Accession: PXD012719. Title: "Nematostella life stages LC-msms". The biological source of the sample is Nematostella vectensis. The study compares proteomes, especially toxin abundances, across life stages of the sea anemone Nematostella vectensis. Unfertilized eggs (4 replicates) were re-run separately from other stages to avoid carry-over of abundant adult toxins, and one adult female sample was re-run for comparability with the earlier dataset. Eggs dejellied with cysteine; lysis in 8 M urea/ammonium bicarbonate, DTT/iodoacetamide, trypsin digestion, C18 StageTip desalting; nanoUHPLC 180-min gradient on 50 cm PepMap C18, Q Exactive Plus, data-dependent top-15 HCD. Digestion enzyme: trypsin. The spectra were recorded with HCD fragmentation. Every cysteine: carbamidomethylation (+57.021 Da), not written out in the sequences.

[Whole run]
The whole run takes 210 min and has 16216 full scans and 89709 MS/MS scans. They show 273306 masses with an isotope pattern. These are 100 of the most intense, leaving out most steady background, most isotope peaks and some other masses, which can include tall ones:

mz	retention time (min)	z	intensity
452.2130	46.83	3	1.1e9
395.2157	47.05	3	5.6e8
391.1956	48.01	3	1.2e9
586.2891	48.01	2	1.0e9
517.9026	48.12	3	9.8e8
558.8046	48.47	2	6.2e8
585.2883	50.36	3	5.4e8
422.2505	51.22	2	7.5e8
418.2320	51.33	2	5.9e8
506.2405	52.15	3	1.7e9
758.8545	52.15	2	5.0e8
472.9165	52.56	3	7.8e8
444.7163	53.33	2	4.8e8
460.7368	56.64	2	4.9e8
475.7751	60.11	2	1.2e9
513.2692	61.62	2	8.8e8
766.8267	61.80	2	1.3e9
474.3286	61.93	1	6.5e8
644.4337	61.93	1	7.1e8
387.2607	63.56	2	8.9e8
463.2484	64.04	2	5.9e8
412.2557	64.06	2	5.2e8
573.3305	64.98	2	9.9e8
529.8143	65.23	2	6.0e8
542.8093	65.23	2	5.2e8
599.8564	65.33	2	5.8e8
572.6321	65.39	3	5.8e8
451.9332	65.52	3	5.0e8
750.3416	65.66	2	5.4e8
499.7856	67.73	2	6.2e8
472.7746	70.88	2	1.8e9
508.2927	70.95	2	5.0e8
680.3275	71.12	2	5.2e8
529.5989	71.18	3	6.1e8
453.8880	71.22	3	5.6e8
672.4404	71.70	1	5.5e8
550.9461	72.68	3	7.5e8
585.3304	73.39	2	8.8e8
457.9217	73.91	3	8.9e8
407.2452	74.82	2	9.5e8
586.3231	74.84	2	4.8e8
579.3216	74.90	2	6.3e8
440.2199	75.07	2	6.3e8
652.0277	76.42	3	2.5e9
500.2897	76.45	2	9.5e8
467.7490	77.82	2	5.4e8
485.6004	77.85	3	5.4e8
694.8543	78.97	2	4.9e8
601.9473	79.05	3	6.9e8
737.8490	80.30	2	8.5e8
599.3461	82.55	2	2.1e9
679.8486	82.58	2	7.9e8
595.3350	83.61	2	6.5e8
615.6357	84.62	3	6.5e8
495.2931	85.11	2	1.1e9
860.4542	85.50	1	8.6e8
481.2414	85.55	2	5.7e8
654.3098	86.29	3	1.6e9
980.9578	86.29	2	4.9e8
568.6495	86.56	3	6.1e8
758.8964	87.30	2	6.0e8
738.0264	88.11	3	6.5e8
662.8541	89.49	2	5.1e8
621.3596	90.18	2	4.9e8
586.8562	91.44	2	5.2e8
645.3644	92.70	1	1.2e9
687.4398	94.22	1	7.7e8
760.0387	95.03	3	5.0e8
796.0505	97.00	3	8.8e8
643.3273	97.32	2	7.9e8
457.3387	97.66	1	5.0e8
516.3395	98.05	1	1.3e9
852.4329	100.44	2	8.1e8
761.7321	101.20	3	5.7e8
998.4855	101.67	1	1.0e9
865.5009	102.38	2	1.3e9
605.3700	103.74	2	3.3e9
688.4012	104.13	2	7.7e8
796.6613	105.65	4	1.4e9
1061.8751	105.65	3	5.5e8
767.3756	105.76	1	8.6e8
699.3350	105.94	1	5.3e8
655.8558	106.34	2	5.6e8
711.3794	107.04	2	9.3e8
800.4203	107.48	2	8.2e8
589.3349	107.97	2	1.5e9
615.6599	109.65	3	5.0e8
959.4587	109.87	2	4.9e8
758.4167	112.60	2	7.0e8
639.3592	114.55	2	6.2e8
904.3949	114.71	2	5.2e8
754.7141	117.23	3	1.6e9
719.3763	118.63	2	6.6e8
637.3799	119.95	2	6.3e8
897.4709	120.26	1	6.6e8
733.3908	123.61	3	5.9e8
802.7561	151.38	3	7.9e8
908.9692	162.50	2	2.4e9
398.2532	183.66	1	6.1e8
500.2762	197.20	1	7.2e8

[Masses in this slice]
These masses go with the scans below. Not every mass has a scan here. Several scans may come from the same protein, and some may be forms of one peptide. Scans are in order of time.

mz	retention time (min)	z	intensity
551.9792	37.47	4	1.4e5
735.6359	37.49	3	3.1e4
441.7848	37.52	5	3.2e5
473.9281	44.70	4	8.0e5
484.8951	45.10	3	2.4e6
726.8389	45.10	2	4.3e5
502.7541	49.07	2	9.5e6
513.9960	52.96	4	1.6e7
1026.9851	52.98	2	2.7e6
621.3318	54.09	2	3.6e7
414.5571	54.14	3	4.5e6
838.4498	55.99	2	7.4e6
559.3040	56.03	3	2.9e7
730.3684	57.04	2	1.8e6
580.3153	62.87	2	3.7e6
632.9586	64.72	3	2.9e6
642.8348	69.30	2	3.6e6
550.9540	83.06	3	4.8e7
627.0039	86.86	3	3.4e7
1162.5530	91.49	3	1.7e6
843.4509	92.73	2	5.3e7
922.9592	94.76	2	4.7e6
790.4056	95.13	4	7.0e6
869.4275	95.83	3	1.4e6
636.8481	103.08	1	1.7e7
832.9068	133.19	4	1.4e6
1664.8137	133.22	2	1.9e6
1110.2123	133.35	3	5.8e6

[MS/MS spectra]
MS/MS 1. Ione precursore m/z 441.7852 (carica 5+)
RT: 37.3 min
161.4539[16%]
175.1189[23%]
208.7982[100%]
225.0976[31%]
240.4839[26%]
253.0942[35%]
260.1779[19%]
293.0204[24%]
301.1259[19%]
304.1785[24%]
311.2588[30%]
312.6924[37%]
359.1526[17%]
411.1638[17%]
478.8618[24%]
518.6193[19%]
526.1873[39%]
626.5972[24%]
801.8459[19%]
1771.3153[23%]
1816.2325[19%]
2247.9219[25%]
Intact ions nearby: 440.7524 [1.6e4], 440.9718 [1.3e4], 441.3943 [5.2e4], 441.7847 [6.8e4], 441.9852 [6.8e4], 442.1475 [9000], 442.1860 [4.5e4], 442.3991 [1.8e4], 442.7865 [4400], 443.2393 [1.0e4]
Proposed peptide: HSADDLDHDDDDDDHRRR
Confidence in the match: 90%
Close rivals: nothing close
Protein: FERM adjacent domain-containing protein (NEMVEDRAFT_v1g171267, A7SJJ2)
What each peak is:
mz,ion
175.1189,y1
208.7982,y4³⁺
225.0976,b2
253.0942,DH internal
304.1785,y4-NH3²⁺
312.6924,y4²⁺
411.1638,b4
526.1873,b5

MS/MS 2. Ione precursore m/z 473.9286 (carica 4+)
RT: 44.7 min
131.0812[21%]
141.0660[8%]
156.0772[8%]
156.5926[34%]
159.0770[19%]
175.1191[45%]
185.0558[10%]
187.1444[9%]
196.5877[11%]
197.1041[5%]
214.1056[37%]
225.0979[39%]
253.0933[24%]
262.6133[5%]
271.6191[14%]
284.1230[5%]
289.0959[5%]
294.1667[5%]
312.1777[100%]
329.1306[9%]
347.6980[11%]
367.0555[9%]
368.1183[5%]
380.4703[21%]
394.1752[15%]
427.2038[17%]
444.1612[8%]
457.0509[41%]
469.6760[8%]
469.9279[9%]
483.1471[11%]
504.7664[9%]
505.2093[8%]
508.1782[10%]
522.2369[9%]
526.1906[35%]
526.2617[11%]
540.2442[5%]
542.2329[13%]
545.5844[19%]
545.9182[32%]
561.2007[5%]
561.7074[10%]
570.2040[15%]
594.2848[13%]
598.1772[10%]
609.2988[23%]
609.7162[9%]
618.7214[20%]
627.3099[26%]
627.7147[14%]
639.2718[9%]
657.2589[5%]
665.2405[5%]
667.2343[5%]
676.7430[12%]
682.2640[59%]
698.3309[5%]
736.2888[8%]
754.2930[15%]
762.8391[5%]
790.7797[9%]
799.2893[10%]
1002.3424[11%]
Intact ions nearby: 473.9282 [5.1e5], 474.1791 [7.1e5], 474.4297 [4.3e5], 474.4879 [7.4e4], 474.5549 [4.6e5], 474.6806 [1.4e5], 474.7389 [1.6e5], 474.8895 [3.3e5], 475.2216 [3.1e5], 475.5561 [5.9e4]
Relative to scan 1, this peptide measures about 312.20 Da lighter. The peaks in common include that scan's b2, b5 and y1. Shifted by that mass, divided by the ion's charge: scan 1's y4²⁺ to 156.5926 (y2²⁺ here).
Proposed peptide: HSADDLDHDDDDDDHR
Confidence in the match: 99%
Close rivals: nothing close
Protein: FERM adjacent domain-containing protein (NEMVEDRAFT_v1g171267, A7SJJ2)
What each peak is:
mz,ion
131.0812,SA-CO internal
141.0660,SA-H2O internal
156.5926,y2²⁺
159.0770,SA internal
175.1191,y1
197.1041,a2
214.1056,y3²⁺
225.0979,b2
253.0933,DH internal
262.6133,y4-H2O²⁺
271.6191,y4²⁺
294.1667,y2-H2O
312.1777,y2
329.1306,y5²⁺
368.1183,DHD internal
380.4703,y9³⁺
427.2038,y3
444.1612,y7²⁺
469.6760,p-NH3⁴⁺
469.9279,p-NH3⁴⁺ M+1
483.1471,DHDD internal
508.1782,b5-H2O
526.1906,b5
542.2329,y4
561.2007,b10²⁺
570.2040,y9²⁺
609.7162,b11-H2O²⁺
618.7214,b11²⁺
627.7147,y10²⁺
639.2718,b6
657.2589,y5
667.2343,b12-H2O²⁺
736.2888,b7-H2O
754.2930,b7
790.7797,y13-NH3²⁺
799.2893,y13²⁺
1002.3424,y8
Another precursor seems to contribute: GGKPGETICQCSK, charge 3, m/z 474.55; its peaks: y3 394.1752, y4 522.2369, b6 526.2617, b7 627.3099, y5 682.2640

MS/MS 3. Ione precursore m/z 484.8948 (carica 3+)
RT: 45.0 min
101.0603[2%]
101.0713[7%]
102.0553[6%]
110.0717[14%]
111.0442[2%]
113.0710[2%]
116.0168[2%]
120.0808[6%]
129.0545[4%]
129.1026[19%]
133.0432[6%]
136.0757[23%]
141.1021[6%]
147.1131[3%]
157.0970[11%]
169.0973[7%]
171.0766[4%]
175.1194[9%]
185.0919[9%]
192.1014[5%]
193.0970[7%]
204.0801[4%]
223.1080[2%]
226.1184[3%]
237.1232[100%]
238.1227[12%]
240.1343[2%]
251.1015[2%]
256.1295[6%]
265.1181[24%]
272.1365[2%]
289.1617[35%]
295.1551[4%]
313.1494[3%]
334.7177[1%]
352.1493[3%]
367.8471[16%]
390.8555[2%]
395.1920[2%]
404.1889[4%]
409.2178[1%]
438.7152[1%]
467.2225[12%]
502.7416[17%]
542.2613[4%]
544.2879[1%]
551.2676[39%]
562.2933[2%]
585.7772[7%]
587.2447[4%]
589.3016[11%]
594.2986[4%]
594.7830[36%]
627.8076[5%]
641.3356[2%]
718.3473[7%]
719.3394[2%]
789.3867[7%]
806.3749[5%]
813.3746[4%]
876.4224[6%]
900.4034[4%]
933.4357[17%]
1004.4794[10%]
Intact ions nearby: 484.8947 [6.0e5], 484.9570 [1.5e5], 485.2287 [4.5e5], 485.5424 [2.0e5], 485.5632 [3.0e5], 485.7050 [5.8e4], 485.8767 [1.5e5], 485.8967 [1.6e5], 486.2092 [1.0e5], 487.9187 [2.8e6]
Proposed peptide: TYSPAGSAEGKDNR
Confidence in the match: 99%
Close rivals: nothing close
Protein: FERM adjacent domain-containing protein (NEMVEDRAFT_v1g171267, A7SJJ2)
What each peak is:
mz,ion
102.0553,imm E
136.0757,imm Y
141.1021,PA-CO internal
157.0970,SP-CO internal
169.0973,PA internal
175.1194,y1
185.0919,SP internal
223.1080,YS-CO internal
226.1184,PAG internal
237.1232,a2
251.1015,YS internal
256.1295,SPA internal
265.1181,b2
272.1365,y2-NH3
289.1617,y2
295.1551,y5²⁺
313.1494,SPAG internal
352.1493,b3
367.8471,y11³⁺
395.1920,y7²⁺
404.1889,y3
438.7152,y8²⁺
467.2225,y9²⁺
502.7416,y10²⁺
542.2613,y11-H2O²⁺
551.2676,y11²⁺
585.7772,y12-H2O²⁺
589.3016,y5
594.7830,y12²⁺
718.3473,y6
789.3867,y7
876.4224,y8
933.4357,y9
1004.4794,y10

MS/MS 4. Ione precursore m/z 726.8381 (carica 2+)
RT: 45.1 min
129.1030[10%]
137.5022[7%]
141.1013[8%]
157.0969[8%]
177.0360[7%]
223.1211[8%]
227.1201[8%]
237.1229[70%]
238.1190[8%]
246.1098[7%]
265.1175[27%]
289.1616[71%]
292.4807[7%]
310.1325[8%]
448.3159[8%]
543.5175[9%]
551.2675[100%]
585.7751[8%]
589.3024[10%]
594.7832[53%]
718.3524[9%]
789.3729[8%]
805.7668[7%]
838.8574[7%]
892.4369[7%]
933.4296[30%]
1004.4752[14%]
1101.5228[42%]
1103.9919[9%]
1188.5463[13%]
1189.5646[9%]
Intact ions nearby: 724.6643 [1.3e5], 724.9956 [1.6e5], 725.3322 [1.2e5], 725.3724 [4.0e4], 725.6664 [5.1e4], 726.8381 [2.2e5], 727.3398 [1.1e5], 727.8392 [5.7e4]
Same neutral mass as scan 3, at another charge and at about the same time. The peaks in common include scan 3's y2, y5, y6, y7, y9, y10, y11²⁺ and y12²⁺.
Proposed peptide: TYSPAGSAEGKDNR
Confidence in the match: 99%
Close rivals: nothing close
Protein: FERM adjacent domain-containing protein (NEMVEDRAFT_v1g171267, A7SJJ2)
What each peak is:
mz,ion
237.1229,a2
265.1175,b2
289.1616,y2
551.2675,y11²⁺
585.7751,y12-H2O²⁺
589.3024,y5
594.7832,y12²⁺
718.3524,y6
789.3729,y7
933.4296,y9
1004.4752,y10
1101.5228,y11
1188.5463,y12

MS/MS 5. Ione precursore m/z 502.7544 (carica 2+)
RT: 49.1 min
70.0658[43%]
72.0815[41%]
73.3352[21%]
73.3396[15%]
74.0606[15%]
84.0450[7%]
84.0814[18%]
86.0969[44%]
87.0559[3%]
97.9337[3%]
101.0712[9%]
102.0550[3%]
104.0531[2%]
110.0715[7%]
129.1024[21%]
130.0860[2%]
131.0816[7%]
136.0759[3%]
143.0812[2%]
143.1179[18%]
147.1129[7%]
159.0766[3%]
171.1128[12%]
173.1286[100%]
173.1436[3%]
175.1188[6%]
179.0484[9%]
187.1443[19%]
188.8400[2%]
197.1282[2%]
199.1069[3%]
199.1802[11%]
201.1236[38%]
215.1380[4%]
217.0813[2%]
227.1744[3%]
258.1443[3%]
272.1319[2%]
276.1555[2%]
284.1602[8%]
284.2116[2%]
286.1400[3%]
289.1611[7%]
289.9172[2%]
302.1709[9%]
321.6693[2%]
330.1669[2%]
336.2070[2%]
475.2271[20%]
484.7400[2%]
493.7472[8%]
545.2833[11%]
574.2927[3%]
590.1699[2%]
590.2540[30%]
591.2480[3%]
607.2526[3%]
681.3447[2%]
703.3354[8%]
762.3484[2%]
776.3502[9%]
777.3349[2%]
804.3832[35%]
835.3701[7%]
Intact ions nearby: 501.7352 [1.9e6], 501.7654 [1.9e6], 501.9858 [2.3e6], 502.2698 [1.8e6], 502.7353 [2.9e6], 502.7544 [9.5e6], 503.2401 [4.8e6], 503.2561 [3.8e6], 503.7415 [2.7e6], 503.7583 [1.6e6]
Proposed peptide: TVTIDGENR
Confidence in the match: 99%
Close rivals: nothing close
Protein: FERM adjacent domain-containing protein (NEMVEDRAFT_v1g171267, A7SJJ2)
What each peak is:
mz,ion
72.0815,imm V
74.0606,a1
84.0450,imm E-H2O
86.0969,imm L/I
87.0559,imm N
102.0550,imm E
173.1286,a2
175.1188,y1
187.1443,TI-CO internal
197.1282,TI-H2O internal
201.1236,b2
215.1380,TI internal
272.1319,y2-NH3
284.1602,b3-H2O
286.1400,IDG internal
289.1611,y2
302.1709,b3
330.1669,TID internal
475.2271,y4
493.7472,p-H2O²⁺
590.2540,y5
703.3354,y6
804.3832,y7

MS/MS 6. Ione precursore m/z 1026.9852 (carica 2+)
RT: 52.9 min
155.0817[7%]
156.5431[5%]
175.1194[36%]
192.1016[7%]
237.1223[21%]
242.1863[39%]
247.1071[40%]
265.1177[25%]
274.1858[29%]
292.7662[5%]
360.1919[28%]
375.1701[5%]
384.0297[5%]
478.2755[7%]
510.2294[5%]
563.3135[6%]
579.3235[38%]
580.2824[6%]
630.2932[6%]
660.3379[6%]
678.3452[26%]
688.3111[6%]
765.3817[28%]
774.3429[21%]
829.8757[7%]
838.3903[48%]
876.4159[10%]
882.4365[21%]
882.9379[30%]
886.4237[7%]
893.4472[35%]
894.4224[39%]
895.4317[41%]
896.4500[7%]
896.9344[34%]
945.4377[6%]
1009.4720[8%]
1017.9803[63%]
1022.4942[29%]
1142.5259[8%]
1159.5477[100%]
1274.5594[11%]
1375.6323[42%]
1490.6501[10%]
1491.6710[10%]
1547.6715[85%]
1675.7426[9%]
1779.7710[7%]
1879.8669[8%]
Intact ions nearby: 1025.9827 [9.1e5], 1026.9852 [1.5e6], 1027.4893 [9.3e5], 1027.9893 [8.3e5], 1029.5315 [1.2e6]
Proposed peptide: YTLKGDTDHEQGETGFVR
Confidence in the match: 99%
Close rivals: nothing close
Protein: FERM adjacent domain-containing protein (NEMVEDRAFT_v1g171267, A7SJJ2)
What each peak is:
mz,ion
175.1194,y1
237.1223,a2
242.1863,LK internal
247.1071,b2-H2O
265.1177,b2
274.1858,y2
360.1919,b3-H2O
478.2755,y4
563.3135,b5
579.3235,y5
580.2824,y10²⁺
660.3379,b6-H2O
678.3452,b6
688.3111,y12²⁺
765.3817,y7
774.3429,y14²⁺
829.8757,y15-NH3²⁺
838.3903,y15²⁺
876.4159,b8-H2O
886.4237,y16-NH3²⁺
893.4472,y8
894.4224,b8
895.4317,b8 M+1
945.4377,y17²⁺
1017.9803,p-H2O²⁺
1022.4942,y9
1142.5259,b10-H2O
1159.5477,y10
1274.5594,y11
1375.6323,y12
1490.6501,y13
1547.6715,y14
1675.7426,y15
1779.7710,b16

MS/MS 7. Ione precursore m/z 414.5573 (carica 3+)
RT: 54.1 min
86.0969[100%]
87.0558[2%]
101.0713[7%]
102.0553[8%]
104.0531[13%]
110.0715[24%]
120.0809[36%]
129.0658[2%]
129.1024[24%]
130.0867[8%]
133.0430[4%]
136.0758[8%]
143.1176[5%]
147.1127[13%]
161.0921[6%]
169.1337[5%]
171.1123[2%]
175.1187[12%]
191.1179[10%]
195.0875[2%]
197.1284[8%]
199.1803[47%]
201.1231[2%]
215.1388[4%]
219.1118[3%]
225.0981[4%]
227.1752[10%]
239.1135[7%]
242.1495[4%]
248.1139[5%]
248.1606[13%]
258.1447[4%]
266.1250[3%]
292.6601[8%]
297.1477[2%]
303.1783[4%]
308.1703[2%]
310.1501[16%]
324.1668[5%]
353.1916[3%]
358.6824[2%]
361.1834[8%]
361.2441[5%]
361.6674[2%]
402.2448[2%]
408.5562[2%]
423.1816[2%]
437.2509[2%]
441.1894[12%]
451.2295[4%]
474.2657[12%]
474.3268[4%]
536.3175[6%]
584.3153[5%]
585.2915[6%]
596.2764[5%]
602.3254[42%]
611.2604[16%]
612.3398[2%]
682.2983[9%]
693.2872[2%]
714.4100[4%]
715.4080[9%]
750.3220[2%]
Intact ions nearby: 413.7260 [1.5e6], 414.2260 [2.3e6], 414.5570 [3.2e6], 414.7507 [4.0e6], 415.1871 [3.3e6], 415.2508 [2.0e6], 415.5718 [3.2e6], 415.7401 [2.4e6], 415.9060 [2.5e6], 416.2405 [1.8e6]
Proposed peptide: HTAMPTEIITK
Confidence in the match: 99%
Close rivals: nothing close
Protein: FERM adjacent domain-containing protein (NEMVEDRAFT_v1g171267, A7SJJ2)
What each peak is:
mz,ion
86.0969,imm L/I
102.0553,imm E
104.0531,imm M
110.0715,imm H
129.1024,y1-H2O
130.0867,y1-NH3
147.1127,y1
239.1135,b2
248.1606,y2
310.1501,b3
361.2441,y3
408.5562,p-H2O³⁺
423.1816,b4-H2O
441.1894,b4
474.3268,y4
750.3220,b7-H2O

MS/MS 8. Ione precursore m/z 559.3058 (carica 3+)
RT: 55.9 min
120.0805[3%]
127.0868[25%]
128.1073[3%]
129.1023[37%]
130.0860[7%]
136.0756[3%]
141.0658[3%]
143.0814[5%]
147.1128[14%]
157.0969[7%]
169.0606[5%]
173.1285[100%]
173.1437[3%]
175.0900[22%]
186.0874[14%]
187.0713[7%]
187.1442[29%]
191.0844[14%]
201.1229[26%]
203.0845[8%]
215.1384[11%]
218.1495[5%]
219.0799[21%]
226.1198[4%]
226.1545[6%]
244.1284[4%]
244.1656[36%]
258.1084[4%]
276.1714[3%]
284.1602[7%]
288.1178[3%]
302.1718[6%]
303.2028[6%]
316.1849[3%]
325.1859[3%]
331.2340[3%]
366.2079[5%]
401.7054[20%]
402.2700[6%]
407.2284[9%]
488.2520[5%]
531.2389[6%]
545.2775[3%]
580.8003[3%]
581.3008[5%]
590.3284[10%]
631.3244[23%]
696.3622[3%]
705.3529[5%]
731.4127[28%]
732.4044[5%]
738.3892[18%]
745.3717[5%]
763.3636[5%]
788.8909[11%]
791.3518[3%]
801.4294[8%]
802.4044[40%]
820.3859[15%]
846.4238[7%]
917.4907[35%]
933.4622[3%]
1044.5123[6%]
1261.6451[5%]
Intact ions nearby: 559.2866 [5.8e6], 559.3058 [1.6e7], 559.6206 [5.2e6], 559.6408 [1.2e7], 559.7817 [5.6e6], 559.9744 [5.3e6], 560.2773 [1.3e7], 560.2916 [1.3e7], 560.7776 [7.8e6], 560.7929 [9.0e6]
Proposed peptide: TVTITADKDPQVYPK
Confidence in the match: 90%
Close rivals: nothing close
Protein: FERM adjacent domain-containing protein (NEMVEDRAFT_v1g171267, A7SJJ2)
What each peak is:
mz,ion
129.1023,y1-H2O
130.0860,y1-NH3
136.0756,imm Y
147.1128,y1
173.1285,a2
201.1229,b2
226.1545,y2-H2O
244.1656,y2
284.1602,b3-H2O
288.1178,TAD internal
302.1718,b3
316.1849,TIT internal
325.1859,PQV internal
366.2079,y6²⁺
407.2284,y3
488.2520,PQVY internal
545.2775,y9²⁺
580.8003,y10²⁺
631.3244,y11²⁺
731.4127,y6
738.3892,y13²⁺
1261.6451,y11

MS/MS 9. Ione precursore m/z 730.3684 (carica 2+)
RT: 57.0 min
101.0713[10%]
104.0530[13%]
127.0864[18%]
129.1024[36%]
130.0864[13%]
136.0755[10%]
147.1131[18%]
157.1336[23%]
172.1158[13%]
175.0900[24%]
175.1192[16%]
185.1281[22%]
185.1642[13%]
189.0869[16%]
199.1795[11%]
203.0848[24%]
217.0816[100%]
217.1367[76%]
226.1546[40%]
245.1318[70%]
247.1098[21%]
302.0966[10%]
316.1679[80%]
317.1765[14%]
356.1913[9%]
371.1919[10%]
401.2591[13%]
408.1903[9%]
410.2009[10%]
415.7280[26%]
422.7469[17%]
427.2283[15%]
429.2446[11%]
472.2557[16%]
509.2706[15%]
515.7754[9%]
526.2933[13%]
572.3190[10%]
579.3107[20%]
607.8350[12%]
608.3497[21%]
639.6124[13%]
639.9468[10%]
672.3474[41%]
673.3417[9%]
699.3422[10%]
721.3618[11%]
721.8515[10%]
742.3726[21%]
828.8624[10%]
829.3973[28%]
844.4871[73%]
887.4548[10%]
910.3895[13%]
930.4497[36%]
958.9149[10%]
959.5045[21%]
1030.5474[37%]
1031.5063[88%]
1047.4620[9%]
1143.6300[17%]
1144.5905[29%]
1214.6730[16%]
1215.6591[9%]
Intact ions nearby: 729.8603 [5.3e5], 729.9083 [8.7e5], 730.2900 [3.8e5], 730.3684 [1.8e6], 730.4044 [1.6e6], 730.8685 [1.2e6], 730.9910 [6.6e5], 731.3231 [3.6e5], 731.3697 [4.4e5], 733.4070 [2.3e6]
Proposed peptide: SEVITTSYTTTTR
Confidence in the match: 99%
Close rivals: nothing close
Protein: FERM adjacent domain-containing protein (NEMVEDRAFT_v1g171267, A7SJJ2)
What each peak is:
mz,ion
136.0755,imm Y
175.1192,y1
189.0869,a2
217.0816,b2
579.3107,y5
721.3618,p-H2O²⁺
721.8515,p-NH3²⁺
742.3726,y6
829.3973,y7
930.4497,y8
1031.5063,y9
1144.5905,y10

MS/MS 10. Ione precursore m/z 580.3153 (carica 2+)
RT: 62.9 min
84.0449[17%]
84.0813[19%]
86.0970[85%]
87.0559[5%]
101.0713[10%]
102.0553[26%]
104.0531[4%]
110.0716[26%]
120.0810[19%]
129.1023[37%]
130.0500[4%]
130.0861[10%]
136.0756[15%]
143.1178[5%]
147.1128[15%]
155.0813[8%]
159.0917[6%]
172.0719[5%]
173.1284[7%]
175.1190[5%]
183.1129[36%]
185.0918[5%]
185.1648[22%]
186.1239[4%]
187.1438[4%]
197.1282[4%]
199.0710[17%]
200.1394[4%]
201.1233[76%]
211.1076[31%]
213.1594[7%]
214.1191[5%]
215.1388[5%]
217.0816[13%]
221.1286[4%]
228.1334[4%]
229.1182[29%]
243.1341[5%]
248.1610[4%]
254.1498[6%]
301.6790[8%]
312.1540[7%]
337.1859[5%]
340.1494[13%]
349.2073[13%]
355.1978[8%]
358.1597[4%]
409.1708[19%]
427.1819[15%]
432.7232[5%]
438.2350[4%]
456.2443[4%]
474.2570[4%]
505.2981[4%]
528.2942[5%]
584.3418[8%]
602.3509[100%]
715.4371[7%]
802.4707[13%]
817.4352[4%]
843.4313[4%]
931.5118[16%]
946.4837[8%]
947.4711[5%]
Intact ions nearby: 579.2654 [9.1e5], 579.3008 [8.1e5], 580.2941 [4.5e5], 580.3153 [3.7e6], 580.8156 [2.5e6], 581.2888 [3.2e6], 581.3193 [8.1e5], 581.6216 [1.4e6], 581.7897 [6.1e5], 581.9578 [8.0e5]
Proposed peptide: EVESIPGVTTK
Confidence in the match: 99%
Close rivals: nothing close
Protein: FERM adjacent domain-containing protein (NEMVEDRAFT_v1g171267, A7SJJ2)
What each peak is:
mz,ion
84.0449,imm E-H2O
84.0813,imm K-NH3
86.0970,imm L/I
102.0553,a1
129.1023,y1-H2O
130.0861,y1-NH3
147.1128,y1
155.0813,PG internal
199.0710,ES-H2O internal
201.1233,a2
211.1076,b2-H2O
217.0816,ES internal
229.1182,b2
248.1610,y2
254.1498,PGV internal
301.6790,y6²⁺
340.1494,b3-H2O
349.2073,y3
355.1978,SIPG internal
358.1597,b3
427.1819,b4-H2O
456.2443,PGVTT internal
505.2981,y5
584.3418,y6-H2O
602.3509,y6
715.4371,y7
802.4707,y8
931.5118,y9

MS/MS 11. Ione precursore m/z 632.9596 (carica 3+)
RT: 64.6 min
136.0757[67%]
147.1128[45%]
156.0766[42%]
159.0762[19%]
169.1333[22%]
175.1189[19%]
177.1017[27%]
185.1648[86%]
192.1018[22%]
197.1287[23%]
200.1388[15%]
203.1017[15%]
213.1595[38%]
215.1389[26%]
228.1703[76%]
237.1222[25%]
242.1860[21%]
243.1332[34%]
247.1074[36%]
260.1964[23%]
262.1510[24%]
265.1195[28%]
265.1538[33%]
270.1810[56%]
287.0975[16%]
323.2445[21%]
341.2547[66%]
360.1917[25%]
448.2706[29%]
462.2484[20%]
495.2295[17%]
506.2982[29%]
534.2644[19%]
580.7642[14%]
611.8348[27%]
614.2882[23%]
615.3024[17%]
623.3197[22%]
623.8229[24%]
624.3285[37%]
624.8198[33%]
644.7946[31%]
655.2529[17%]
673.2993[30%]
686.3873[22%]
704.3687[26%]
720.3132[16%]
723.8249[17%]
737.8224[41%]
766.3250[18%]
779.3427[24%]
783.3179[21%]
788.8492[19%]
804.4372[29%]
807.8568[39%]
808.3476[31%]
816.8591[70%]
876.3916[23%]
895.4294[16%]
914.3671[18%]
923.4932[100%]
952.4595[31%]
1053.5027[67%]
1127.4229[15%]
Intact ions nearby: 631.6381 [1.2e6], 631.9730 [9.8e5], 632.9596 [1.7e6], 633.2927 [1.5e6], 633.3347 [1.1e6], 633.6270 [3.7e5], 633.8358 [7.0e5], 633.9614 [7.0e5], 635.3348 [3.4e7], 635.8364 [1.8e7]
Proposed peptide: YTLKGDTDHEQGETGFV
Confidence in the match: 90%
Close rivals: nothing close
Protein: FERM adjacent domain-containing protein (NEMVEDRAFT_v1g171267, A7SJJ2)
What each peak is:
mz,ion
136.0757,imm Y
237.1222,a2
247.1074,b2-H2O
265.1195,b2
265.1538,y2
360.1917,b3-H2O
506.2982,b4
534.2644,y5-H2O
580.7642,b10²⁺
644.7946,b11²⁺
673.2993,b12²⁺
720.3132,y7-NH3
737.8224,b13²⁺
779.3427,b14-H2O²⁺
807.8568,b15-H2O²⁺
808.3476,b15-NH3²⁺
816.8591,b15²⁺

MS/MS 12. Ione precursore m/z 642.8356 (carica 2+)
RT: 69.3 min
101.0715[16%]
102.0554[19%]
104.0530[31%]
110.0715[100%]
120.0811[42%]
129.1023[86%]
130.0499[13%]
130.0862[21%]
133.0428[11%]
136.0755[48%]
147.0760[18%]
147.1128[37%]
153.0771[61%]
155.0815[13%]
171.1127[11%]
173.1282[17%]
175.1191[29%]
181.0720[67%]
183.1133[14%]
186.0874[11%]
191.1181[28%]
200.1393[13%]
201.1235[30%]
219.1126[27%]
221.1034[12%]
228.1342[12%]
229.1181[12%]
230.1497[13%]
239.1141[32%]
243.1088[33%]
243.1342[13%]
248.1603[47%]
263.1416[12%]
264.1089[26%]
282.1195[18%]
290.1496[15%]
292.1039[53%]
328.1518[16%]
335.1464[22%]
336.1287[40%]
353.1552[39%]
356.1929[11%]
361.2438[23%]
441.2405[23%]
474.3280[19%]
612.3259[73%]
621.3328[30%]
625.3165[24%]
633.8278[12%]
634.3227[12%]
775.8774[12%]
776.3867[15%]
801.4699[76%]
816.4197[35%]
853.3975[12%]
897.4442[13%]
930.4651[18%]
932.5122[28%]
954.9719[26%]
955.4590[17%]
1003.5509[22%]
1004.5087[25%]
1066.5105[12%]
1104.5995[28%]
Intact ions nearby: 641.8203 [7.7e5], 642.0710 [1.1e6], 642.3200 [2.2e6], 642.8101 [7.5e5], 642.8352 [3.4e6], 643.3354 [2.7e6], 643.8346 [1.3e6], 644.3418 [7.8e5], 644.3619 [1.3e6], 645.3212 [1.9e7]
Compared with scan 7, the neutral mass is about 43.01 Da heavier. Recurring here: that scan's y1, y2, y3 and y4. Shifted by that mass: scan 7's b2 to 282.1195, b3 to 353.1552.
Proposed peptide: (+43.01)-HTAMPTEIITK
Confidence in the match: 90%
Close rivals: nothing close
Protein: FERM adjacent domain-containing protein (NEMVEDRAFT_v1g171267, A7SJJ2)
What each peak is:
mz,ion
102.0554,imm E
104.0530,imm M
110.0715,imm H
129.1023,y1-H2O
130.0862,y1-NH3
147.1128,y1
153.0771,a1
181.0720,b1
230.1497,y2-H2O
243.1342,EI internal
248.1603,y2
264.1089,b2-H2O
282.1195,b2
328.1518,PTE internal
335.1464,b3-H2O
353.1552,b3
361.2438,y3
474.3280,y4
633.8278,p-H2O²⁺
634.3227,p-NH3²⁺
801.4699,y7
932.5122,y8
1003.5509,y9
1104.5995,y10

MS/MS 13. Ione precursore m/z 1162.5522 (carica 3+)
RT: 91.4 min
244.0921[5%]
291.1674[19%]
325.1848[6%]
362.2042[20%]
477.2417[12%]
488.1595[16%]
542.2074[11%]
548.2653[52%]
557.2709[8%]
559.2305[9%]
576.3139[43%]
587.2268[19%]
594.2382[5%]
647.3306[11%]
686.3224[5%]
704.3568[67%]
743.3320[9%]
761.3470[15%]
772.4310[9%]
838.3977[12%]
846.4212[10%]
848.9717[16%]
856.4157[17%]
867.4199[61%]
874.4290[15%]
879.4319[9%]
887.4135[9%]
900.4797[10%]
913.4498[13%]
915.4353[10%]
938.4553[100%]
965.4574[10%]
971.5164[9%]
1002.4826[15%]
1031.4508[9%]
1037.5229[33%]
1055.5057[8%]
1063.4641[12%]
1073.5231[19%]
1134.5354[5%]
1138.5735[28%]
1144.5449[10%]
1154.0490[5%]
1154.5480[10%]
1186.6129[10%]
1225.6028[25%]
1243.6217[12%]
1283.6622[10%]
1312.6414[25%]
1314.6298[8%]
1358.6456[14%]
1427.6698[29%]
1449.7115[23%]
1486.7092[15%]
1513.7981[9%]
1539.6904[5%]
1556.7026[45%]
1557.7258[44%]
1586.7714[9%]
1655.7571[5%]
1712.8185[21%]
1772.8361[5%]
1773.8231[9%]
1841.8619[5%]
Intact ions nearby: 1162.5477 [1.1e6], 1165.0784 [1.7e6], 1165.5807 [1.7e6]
Proposed peptide: GGEEDVPLEHVPVQASGAGVEDSSTVAYGVGEAGSK via the M+1 peak
Confidence in the match: 99%
Close rivals: nothing close
Protein: FERM adjacent domain-containing protein (NEMVEDRAFT_v1g171267, A7SJJ2)
What each peak is:
mz,ion
244.0921,b3
291.1674,y3
325.1848,PVQ internal
362.2042,y4
477.2417,PLEH internal
488.1595,b5
548.2653,y6
559.2305,a6
576.3139,PLEHV internal
587.2268,b6
647.3306,y7
704.3568,y8
867.4199,y9
915.4353,b19²⁺
938.4553,y10
1037.5229,y11
1063.4641,b10
1138.5735,y12
1225.6028,y13
1312.6414,y14
1358.6456,b13
1427.6698,y15
1449.7115,y30²⁺
1486.7092,b14
1539.6904,y16-NH3
1556.7026,y16
1557.7258,b15
1655.7571,y17
1712.8185,y18
1772.8361,b18

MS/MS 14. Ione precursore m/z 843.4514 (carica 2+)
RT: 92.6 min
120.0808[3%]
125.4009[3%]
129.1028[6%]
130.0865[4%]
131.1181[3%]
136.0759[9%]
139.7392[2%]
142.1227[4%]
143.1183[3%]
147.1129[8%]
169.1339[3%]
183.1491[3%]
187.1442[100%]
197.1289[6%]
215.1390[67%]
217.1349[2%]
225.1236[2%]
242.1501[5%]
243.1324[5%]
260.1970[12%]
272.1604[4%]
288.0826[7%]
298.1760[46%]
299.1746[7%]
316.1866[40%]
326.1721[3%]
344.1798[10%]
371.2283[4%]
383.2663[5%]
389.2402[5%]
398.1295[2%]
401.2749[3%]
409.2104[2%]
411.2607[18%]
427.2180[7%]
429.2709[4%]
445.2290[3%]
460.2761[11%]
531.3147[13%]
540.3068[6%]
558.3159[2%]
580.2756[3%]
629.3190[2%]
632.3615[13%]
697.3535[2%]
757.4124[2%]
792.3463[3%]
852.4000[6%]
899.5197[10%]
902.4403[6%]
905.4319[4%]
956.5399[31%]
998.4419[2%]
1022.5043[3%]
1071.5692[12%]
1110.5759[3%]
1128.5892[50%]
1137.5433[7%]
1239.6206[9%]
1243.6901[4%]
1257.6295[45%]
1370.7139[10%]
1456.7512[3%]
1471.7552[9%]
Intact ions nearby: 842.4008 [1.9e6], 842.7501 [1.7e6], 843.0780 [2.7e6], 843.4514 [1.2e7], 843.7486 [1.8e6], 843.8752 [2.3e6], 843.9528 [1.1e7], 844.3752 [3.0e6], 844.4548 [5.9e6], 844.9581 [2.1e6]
Proposed peptide: TITIEGDGGPLTAAELK
Confidence in the match: 99%
Close rivals: nothing close
Protein: FERM adjacent domain-containing protein (NEMVEDRAFT_v1g171267, A7SJJ2)
What each peak is:
mz,ion
129.1028,y1-H2O
130.0865,y1-NH3
147.1129,y1
187.1442,a2
197.1289,b2-H2O
215.1390,b2
225.1236,IE-H2O internal
243.1324,IE internal
260.1970,y2
298.1760,b3-H2O
316.1866,b3
326.1721,TIE-H2O internal
344.1798,TIE internal
371.2283,y3-H2O
389.2402,y3
401.2749,a4
411.2607,b4-H2O
429.2709,b4
460.2761,y4
531.3147,y5
540.3068,b5-H2O
558.3159,b5
629.3190,y13²⁺
632.3615,y6
899.5197,y9
956.5399,y10
1071.5692,y11
1110.5759,y12-H2O
1128.5892,y12
1239.6206,y13-H2O
1257.6295,y13
1370.7139,y14
1471.7552,y15

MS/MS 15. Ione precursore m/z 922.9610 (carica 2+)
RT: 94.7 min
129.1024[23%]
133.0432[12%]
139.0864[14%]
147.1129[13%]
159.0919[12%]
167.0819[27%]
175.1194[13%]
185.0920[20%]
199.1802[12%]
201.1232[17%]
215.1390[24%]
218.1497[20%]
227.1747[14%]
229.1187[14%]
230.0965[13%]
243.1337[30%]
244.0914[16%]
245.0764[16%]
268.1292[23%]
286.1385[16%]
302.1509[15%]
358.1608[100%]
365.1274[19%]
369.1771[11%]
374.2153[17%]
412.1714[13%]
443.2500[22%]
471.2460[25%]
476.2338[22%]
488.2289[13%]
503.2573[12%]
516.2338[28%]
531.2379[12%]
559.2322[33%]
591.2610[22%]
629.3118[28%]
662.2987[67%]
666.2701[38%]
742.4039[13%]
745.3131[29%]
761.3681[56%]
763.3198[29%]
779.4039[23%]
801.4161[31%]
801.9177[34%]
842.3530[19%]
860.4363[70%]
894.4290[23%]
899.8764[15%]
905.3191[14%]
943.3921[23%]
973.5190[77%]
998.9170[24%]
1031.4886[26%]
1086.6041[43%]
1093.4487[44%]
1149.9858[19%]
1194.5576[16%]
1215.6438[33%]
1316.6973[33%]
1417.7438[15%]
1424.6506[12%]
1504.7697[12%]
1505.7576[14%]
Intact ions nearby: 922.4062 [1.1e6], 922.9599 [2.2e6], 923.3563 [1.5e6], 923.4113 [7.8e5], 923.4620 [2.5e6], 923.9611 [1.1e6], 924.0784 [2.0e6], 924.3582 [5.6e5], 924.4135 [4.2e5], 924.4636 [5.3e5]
Proposed peptide: GDAPSTTEIIVVADEEAK
Confidence in the match: 99%
Close rivals: nothing close
Protein: FERM adjacent domain-containing protein (NEMVEDRAFT_v1g171267, A7SJJ2)
What each peak is:
mz,ion
129.1024,y1-H2O
147.1129,y1
201.1232,y2-NH3
218.1497,y2
244.0914,b3
268.1292,PST-H2O internal
286.1385,PST internal
476.2338,y4
591.2610,y5
629.3118,PSTTEI internal
662.2987,y6
761.3681,y7
801.4161,y15²⁺
801.9177,y15²⁺ M+1
860.4363,y8
973.5190,y9
1086.6041,y10
1215.6438,y11
1316.6973,y12
1417.7438,y13
1504.7697,y14

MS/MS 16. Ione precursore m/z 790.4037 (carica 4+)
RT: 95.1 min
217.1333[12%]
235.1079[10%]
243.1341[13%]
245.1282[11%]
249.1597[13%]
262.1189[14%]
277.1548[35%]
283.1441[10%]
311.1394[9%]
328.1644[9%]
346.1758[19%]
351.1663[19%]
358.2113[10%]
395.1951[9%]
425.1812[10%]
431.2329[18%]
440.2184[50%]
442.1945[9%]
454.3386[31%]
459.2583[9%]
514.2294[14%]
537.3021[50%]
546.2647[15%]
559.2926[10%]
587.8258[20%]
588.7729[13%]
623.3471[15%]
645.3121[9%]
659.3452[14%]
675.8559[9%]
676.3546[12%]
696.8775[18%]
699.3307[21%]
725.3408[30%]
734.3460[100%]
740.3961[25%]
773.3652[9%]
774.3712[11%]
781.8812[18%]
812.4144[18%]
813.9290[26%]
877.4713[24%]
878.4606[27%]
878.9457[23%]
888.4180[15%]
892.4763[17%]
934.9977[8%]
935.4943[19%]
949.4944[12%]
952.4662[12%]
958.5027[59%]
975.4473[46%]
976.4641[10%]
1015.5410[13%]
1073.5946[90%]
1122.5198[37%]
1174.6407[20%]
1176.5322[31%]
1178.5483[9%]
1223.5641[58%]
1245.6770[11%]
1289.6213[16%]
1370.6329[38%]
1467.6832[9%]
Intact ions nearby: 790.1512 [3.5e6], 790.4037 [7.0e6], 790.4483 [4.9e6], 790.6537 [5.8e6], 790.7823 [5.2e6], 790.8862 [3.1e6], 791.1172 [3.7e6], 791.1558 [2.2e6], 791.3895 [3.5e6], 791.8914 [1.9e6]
Proposed peptide: SSTTTPSKGEAEILEFSFATPVSSGETIKR via the M+1 peak
Confidence in the match: 90%
Close rivals: nothing close
Protein: FERM adjacent domain-containing protein (NEMVEDRAFT_v1g171267, A7SJJ2)
What each peak is:
mz,ion
537.3021,y10²⁺
587.8258,y11²⁺
588.7729,b12²⁺
623.3471,y12²⁺
645.3121,b13²⁺
696.8775,y13²⁺
740.3961,y14²⁺
773.3652,b8-NH3
774.3712,b8-NH3 M+1
813.9290,y15²⁺
877.4713,y8
878.4606,y16²⁺
934.9977,y17²⁺
935.4943,y17²⁺ M+1
976.4641,b10
1073.5946,y10
1174.6407,y11
1176.5322,b12
1245.6770,y12
1289.6213,b13

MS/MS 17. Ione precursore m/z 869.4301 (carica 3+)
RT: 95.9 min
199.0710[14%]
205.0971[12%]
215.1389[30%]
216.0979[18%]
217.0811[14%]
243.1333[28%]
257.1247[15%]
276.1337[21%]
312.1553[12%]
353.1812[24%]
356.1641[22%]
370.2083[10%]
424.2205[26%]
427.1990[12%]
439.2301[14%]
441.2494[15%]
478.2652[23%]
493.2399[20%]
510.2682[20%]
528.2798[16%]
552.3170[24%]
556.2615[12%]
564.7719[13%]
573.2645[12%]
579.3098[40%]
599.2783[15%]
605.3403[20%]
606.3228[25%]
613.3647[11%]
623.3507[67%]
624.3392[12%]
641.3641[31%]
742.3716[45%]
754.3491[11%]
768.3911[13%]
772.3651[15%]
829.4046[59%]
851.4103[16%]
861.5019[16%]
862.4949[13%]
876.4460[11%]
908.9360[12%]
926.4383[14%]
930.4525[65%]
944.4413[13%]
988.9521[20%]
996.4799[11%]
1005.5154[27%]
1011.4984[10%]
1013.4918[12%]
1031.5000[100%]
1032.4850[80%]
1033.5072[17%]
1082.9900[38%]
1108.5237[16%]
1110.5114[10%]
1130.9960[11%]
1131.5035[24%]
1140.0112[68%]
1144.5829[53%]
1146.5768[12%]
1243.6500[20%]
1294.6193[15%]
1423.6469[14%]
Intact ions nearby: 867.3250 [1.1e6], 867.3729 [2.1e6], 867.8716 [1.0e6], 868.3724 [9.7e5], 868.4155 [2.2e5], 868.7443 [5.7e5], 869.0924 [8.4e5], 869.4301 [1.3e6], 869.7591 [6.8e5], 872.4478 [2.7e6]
Proposed peptide: EIMAQQATATTSEVITTSYTTTTR via the M+1 peak
Confidence in the match: 99%
Close rivals: nothing close
Protein: FERM adjacent domain-containing protein (NEMVEDRAFT_v1g171267, A7SJJ2)
What each peak is:
mz,ion
215.1389,a2
243.1333,b2
356.1641,b3-H2O
427.1990,b4-H2O
478.2652,y4
573.2645,b5
579.3098,y5
742.3716,y6
754.3491,b7-H2O
772.3651,b7
829.4046,y7
908.9360,y17-NH3²⁺
926.4383,b9-H2O
930.4525,y8
944.4413,b9
1013.4918,y9-H2O
1031.5000,y9
1144.5829,y10
1243.6500,y11

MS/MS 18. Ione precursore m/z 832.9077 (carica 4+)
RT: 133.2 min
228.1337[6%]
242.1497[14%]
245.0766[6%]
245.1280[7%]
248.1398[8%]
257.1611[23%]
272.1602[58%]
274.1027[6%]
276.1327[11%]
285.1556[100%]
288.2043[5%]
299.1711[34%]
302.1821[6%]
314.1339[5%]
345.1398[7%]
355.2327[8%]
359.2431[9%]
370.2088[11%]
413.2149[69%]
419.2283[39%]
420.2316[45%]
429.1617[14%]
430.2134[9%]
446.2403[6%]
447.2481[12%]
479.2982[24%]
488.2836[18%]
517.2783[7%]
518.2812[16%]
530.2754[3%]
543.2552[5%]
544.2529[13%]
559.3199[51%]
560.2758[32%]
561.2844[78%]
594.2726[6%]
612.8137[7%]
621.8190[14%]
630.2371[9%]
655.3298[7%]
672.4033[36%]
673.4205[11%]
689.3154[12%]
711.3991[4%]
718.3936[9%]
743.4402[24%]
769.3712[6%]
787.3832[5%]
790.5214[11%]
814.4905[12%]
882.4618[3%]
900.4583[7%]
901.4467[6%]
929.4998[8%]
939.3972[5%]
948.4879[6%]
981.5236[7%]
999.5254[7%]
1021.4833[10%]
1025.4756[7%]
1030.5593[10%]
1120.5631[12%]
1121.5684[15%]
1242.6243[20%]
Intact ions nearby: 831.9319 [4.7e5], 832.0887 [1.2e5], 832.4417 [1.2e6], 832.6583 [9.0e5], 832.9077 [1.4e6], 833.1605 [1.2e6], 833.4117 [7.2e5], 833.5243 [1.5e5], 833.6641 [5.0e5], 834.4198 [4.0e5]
Proposed peptide: TLDETINLVDEDGNVIATGDPDTDAAIAEAIR via the M+1 peak
Confidence in the match: 85%
Close rivals: nothing close
Protein: FERM adjacent domain-containing protein (NEMVEDRAFT_v1g171267, A7SJJ2)
What each peak is:
mz,ion
274.1027,TGD internal
288.2043,y2
314.1339,PDT internal
345.1398,ATGD internal
359.2431,y3
429.1617,DPDT internal
488.2836,y4
559.3199,y5
612.8137,y12-H2O²⁺
621.8190,y12²⁺
655.3298,b6-H2O
672.4033,y6
743.4402,y7
769.3712,b7-H2O
787.3832,b7
814.4905,y8
882.4618,b8-H2O
900.4583,b8
929.4998,y9
948.4879,y19-NH3²⁺
981.5236,b9-H2O
999.5254,b9
1030.5593,y10
1242.6243,y12

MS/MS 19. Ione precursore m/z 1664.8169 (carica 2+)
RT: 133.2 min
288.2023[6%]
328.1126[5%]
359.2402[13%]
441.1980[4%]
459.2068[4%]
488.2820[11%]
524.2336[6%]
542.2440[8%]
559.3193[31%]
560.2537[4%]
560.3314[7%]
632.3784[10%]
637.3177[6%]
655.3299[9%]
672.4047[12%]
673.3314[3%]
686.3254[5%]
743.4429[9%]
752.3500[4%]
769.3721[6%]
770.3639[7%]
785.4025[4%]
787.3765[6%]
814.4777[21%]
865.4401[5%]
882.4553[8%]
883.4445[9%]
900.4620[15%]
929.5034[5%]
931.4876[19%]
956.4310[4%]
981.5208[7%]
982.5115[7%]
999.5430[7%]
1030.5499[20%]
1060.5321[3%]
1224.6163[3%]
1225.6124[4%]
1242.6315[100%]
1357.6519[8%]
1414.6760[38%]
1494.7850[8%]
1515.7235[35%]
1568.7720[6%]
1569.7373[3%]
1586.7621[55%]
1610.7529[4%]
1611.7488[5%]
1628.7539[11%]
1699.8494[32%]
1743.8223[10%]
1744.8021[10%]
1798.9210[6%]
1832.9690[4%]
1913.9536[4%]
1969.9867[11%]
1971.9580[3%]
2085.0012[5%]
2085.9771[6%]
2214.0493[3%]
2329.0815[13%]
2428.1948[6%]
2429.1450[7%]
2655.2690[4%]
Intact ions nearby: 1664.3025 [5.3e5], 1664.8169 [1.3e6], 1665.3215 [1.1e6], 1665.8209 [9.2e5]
Proposed peptide: TLDETINLVDEDGNVIATGDPDTDAAIAEAIR via the M+1 peak
Confidence in the match: 99%
Close rivals: nothing close
Protein: FERM adjacent domain-containing protein (NEMVEDRAFT_v1g171267, A7SJJ2)
What each peak is:
mz,ion
288.2023,y2
328.1126,DPD internal
359.2402,y3
441.1980,b4-H2O
459.2068,b4
488.2820,y4
542.2440,b5-H2O
559.3193,y5
560.2537,b5
655.3299,b6-H2O
672.4047,y6
673.3314,b6
743.4429,y7
769.3721,b7-H2O
770.3639,b7-NH3
787.3765,b7
814.4777,y8
882.4553,b8-H2O
883.4445,b8-NH3
900.4620,b8
929.5034,y9
981.5208,b9-H2O
982.5115,b9-NH3
999.5430,b9
1030.5499,y10
1224.6163,y12-H2O
1225.6124,y12-H2O M+1
1242.6315,y12
1357.6519,y13
1414.6760,y14
1515.7235,y15
1568.7720,y16-H2O
1569.7373,y16-NH3
1586.7621,y16
1610.7529,b15-H2O
1611.7488,b15-NH3
1628.7539,b15
1699.8494,y17
1798.9210,y18
1913.9536,b18
1969.9867,y20
2085.0012,y21
2085.9771,b20
2214.0493,y22
2329.0815,y23
2655.2690,y26

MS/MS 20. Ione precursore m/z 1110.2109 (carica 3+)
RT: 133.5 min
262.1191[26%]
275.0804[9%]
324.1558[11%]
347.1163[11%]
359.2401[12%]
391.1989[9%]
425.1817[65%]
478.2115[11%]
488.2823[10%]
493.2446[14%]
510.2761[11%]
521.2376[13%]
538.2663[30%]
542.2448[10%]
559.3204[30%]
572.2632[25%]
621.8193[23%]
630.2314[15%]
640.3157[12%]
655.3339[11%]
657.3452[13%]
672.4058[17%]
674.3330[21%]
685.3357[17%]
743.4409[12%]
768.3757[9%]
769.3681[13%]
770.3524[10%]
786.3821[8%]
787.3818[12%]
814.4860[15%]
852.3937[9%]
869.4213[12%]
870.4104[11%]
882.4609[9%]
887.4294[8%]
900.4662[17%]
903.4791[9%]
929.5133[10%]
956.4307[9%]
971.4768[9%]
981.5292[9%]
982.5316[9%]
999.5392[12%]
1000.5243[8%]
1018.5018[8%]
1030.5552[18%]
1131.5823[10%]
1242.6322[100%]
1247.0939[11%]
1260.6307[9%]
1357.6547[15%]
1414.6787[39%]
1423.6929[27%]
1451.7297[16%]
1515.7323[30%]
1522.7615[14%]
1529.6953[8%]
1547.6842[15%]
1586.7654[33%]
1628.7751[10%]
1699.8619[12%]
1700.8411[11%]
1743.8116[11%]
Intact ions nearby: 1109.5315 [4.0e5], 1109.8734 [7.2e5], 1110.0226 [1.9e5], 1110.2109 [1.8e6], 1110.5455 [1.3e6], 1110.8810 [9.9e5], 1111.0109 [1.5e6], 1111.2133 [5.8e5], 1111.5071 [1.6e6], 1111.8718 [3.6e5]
Proposed peptide: TLDETINLVDEDGNVIATGDPDTDAAIAEAIR via the M+1 peak
Confidence in the match: 99%
Close rivals: nothing close
Protein: FERM adjacent domain-containing protein (NEMVEDRAFT_v1g171267, A7SJJ2)
What each peak is:
mz,ion
359.2401,y3
488.2823,y4
542.2448,b5-H2O
559.3204,y5
621.8193,y12²⁺
655.3339,b6-H2O
672.4058,y6
743.4409,y7
769.3681,b7-H2O
770.3524,b7-NH3
787.3818,b7
814.4860,y8
882.4609,b8-H2O
900.4662,b8
929.5133,y9
981.5292,b9-H2O
982.5316,b9-H2O M+1
999.5392,b9
1030.5552,y10
1242.6322,y12
1357.6547,y13
1414.6787,y14
1515.7323,y15
1529.6953,b14
1586.7654,y16
1628.7751,b15
1699.8619,y17

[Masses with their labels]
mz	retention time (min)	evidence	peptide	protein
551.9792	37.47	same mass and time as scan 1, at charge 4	HSADDLDHDDDDDDHRRR	FERM adjacent domain-containing protein (A7SJJ2)
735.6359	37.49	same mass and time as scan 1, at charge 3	HSADDLDHDDDDDDHRRR	FERM adjacent domain-containing protein (A7SJJ2)
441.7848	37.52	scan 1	HSADDLDHDDDDDDHRRR	FERM adjacent domain-containing protein (A7SJJ2)
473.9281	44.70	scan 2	HSADDLDHDDDDDDHR	FERM adjacent domain-containing protein (A7SJJ2)
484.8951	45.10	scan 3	TYSPAGSAEGKDNR	FERM adjacent domain-containing protein (A7SJJ2)
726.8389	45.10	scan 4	TYSPAGSAEGKDNR	FERM adjacent domain-containing protein (A7SJJ2)
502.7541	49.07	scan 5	TVTIDGENR	FERM adjacent domain-containing protein (A7SJJ2)
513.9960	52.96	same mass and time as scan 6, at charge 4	YTLKGDTDHEQGETGFVR	FERM adjacent domain-containing protein (A7SJJ2)
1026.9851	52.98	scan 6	YTLKGDTDHEQGETGFVR	FERM adjacent domain-containing protein (A7SJJ2)
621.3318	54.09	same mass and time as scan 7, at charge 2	HTAMPTEIITK	FERM adjacent domain-containing protein (A7SJJ2)
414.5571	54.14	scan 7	HTAMPTEIITK	FERM adjacent domain-containing protein (A7SJJ2)
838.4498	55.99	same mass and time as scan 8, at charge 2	TVTITADKDPQVYPK	FERM adjacent domain-containing protein (A7SJJ2)
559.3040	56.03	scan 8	TVTITADKDPQVYPK	FERM adjacent domain-containing protein (A7SJJ2)
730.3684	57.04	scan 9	SEVITTSYTTTTR	FERM adjacent domain-containing protein (A7SJJ2)
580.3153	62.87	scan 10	EVESIPGVTTK	FERM adjacent domain-containing protein (A7SJJ2)
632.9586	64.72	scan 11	YTLKGDTDHEQGETGFV	FERM adjacent domain-containing protein (A7SJJ2)
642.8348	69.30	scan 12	(+43.01)-HTAMPTEIITK	FERM adjacent domain-containing protein (A7SJJ2)
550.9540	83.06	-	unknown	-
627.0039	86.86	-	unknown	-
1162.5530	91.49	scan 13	GGEEDVPLEHVPVQASGAGVEDSSTVAYGVGEAGSK via the M+1 peak	FERM adjacent domain-containing protein (A7SJJ2)
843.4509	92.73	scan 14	TITIEGDGGPLTAAELK	FERM adjacent domain-containing protein (A7SJJ2)
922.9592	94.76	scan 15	GDAPSTTEIIVVADEEAK	FERM adjacent domain-containing protein (A7SJJ2)
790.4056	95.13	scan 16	SSTTTPSKGEAEILEFSFATPVSSGETIKR via the M+1 peak	FERM adjacent domain-containing protein (A7SJJ2)
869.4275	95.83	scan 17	EIMAQQATATTSEVITTSYTTTTR via the M+1 peak	FERM adjacent domain-containing protein (A7SJJ2)
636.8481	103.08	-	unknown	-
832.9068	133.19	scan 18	TLDETINLVDEDGNVIATGDPDTDAAIAEAIR via the M+1 peak	FERM adjacent domain-containing protein (A7SJJ2)
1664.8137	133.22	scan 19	TLDETINLVDEDGNVIATGDPDTDAAIAEAIR via the M+1 peak	FERM adjacent domain-containing protein (A7SJJ2)
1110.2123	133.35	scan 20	TLDETINLVDEDGNVIATGDPDTDAAIAEAIR via the M+1 peak	FERM adjacent domain-containing protein (A7SJJ2)

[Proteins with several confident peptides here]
- Scans 1, 2, 3, 4, 5, 6, 7, 8, 9, 10, 11, 12, 13, 14, 15, 16, 17, 18, 19 and 20: 16 peptides of FERM adjacent domain-containing protein (NEMVEDRAFT_v1g171267, A7SJJ2). These scans cover residues 40-57, 123-158, 251-280, 360-377, 395-408, 417-434, 445-470, 551-559, 570-621 and 628-659 of its 683 residues.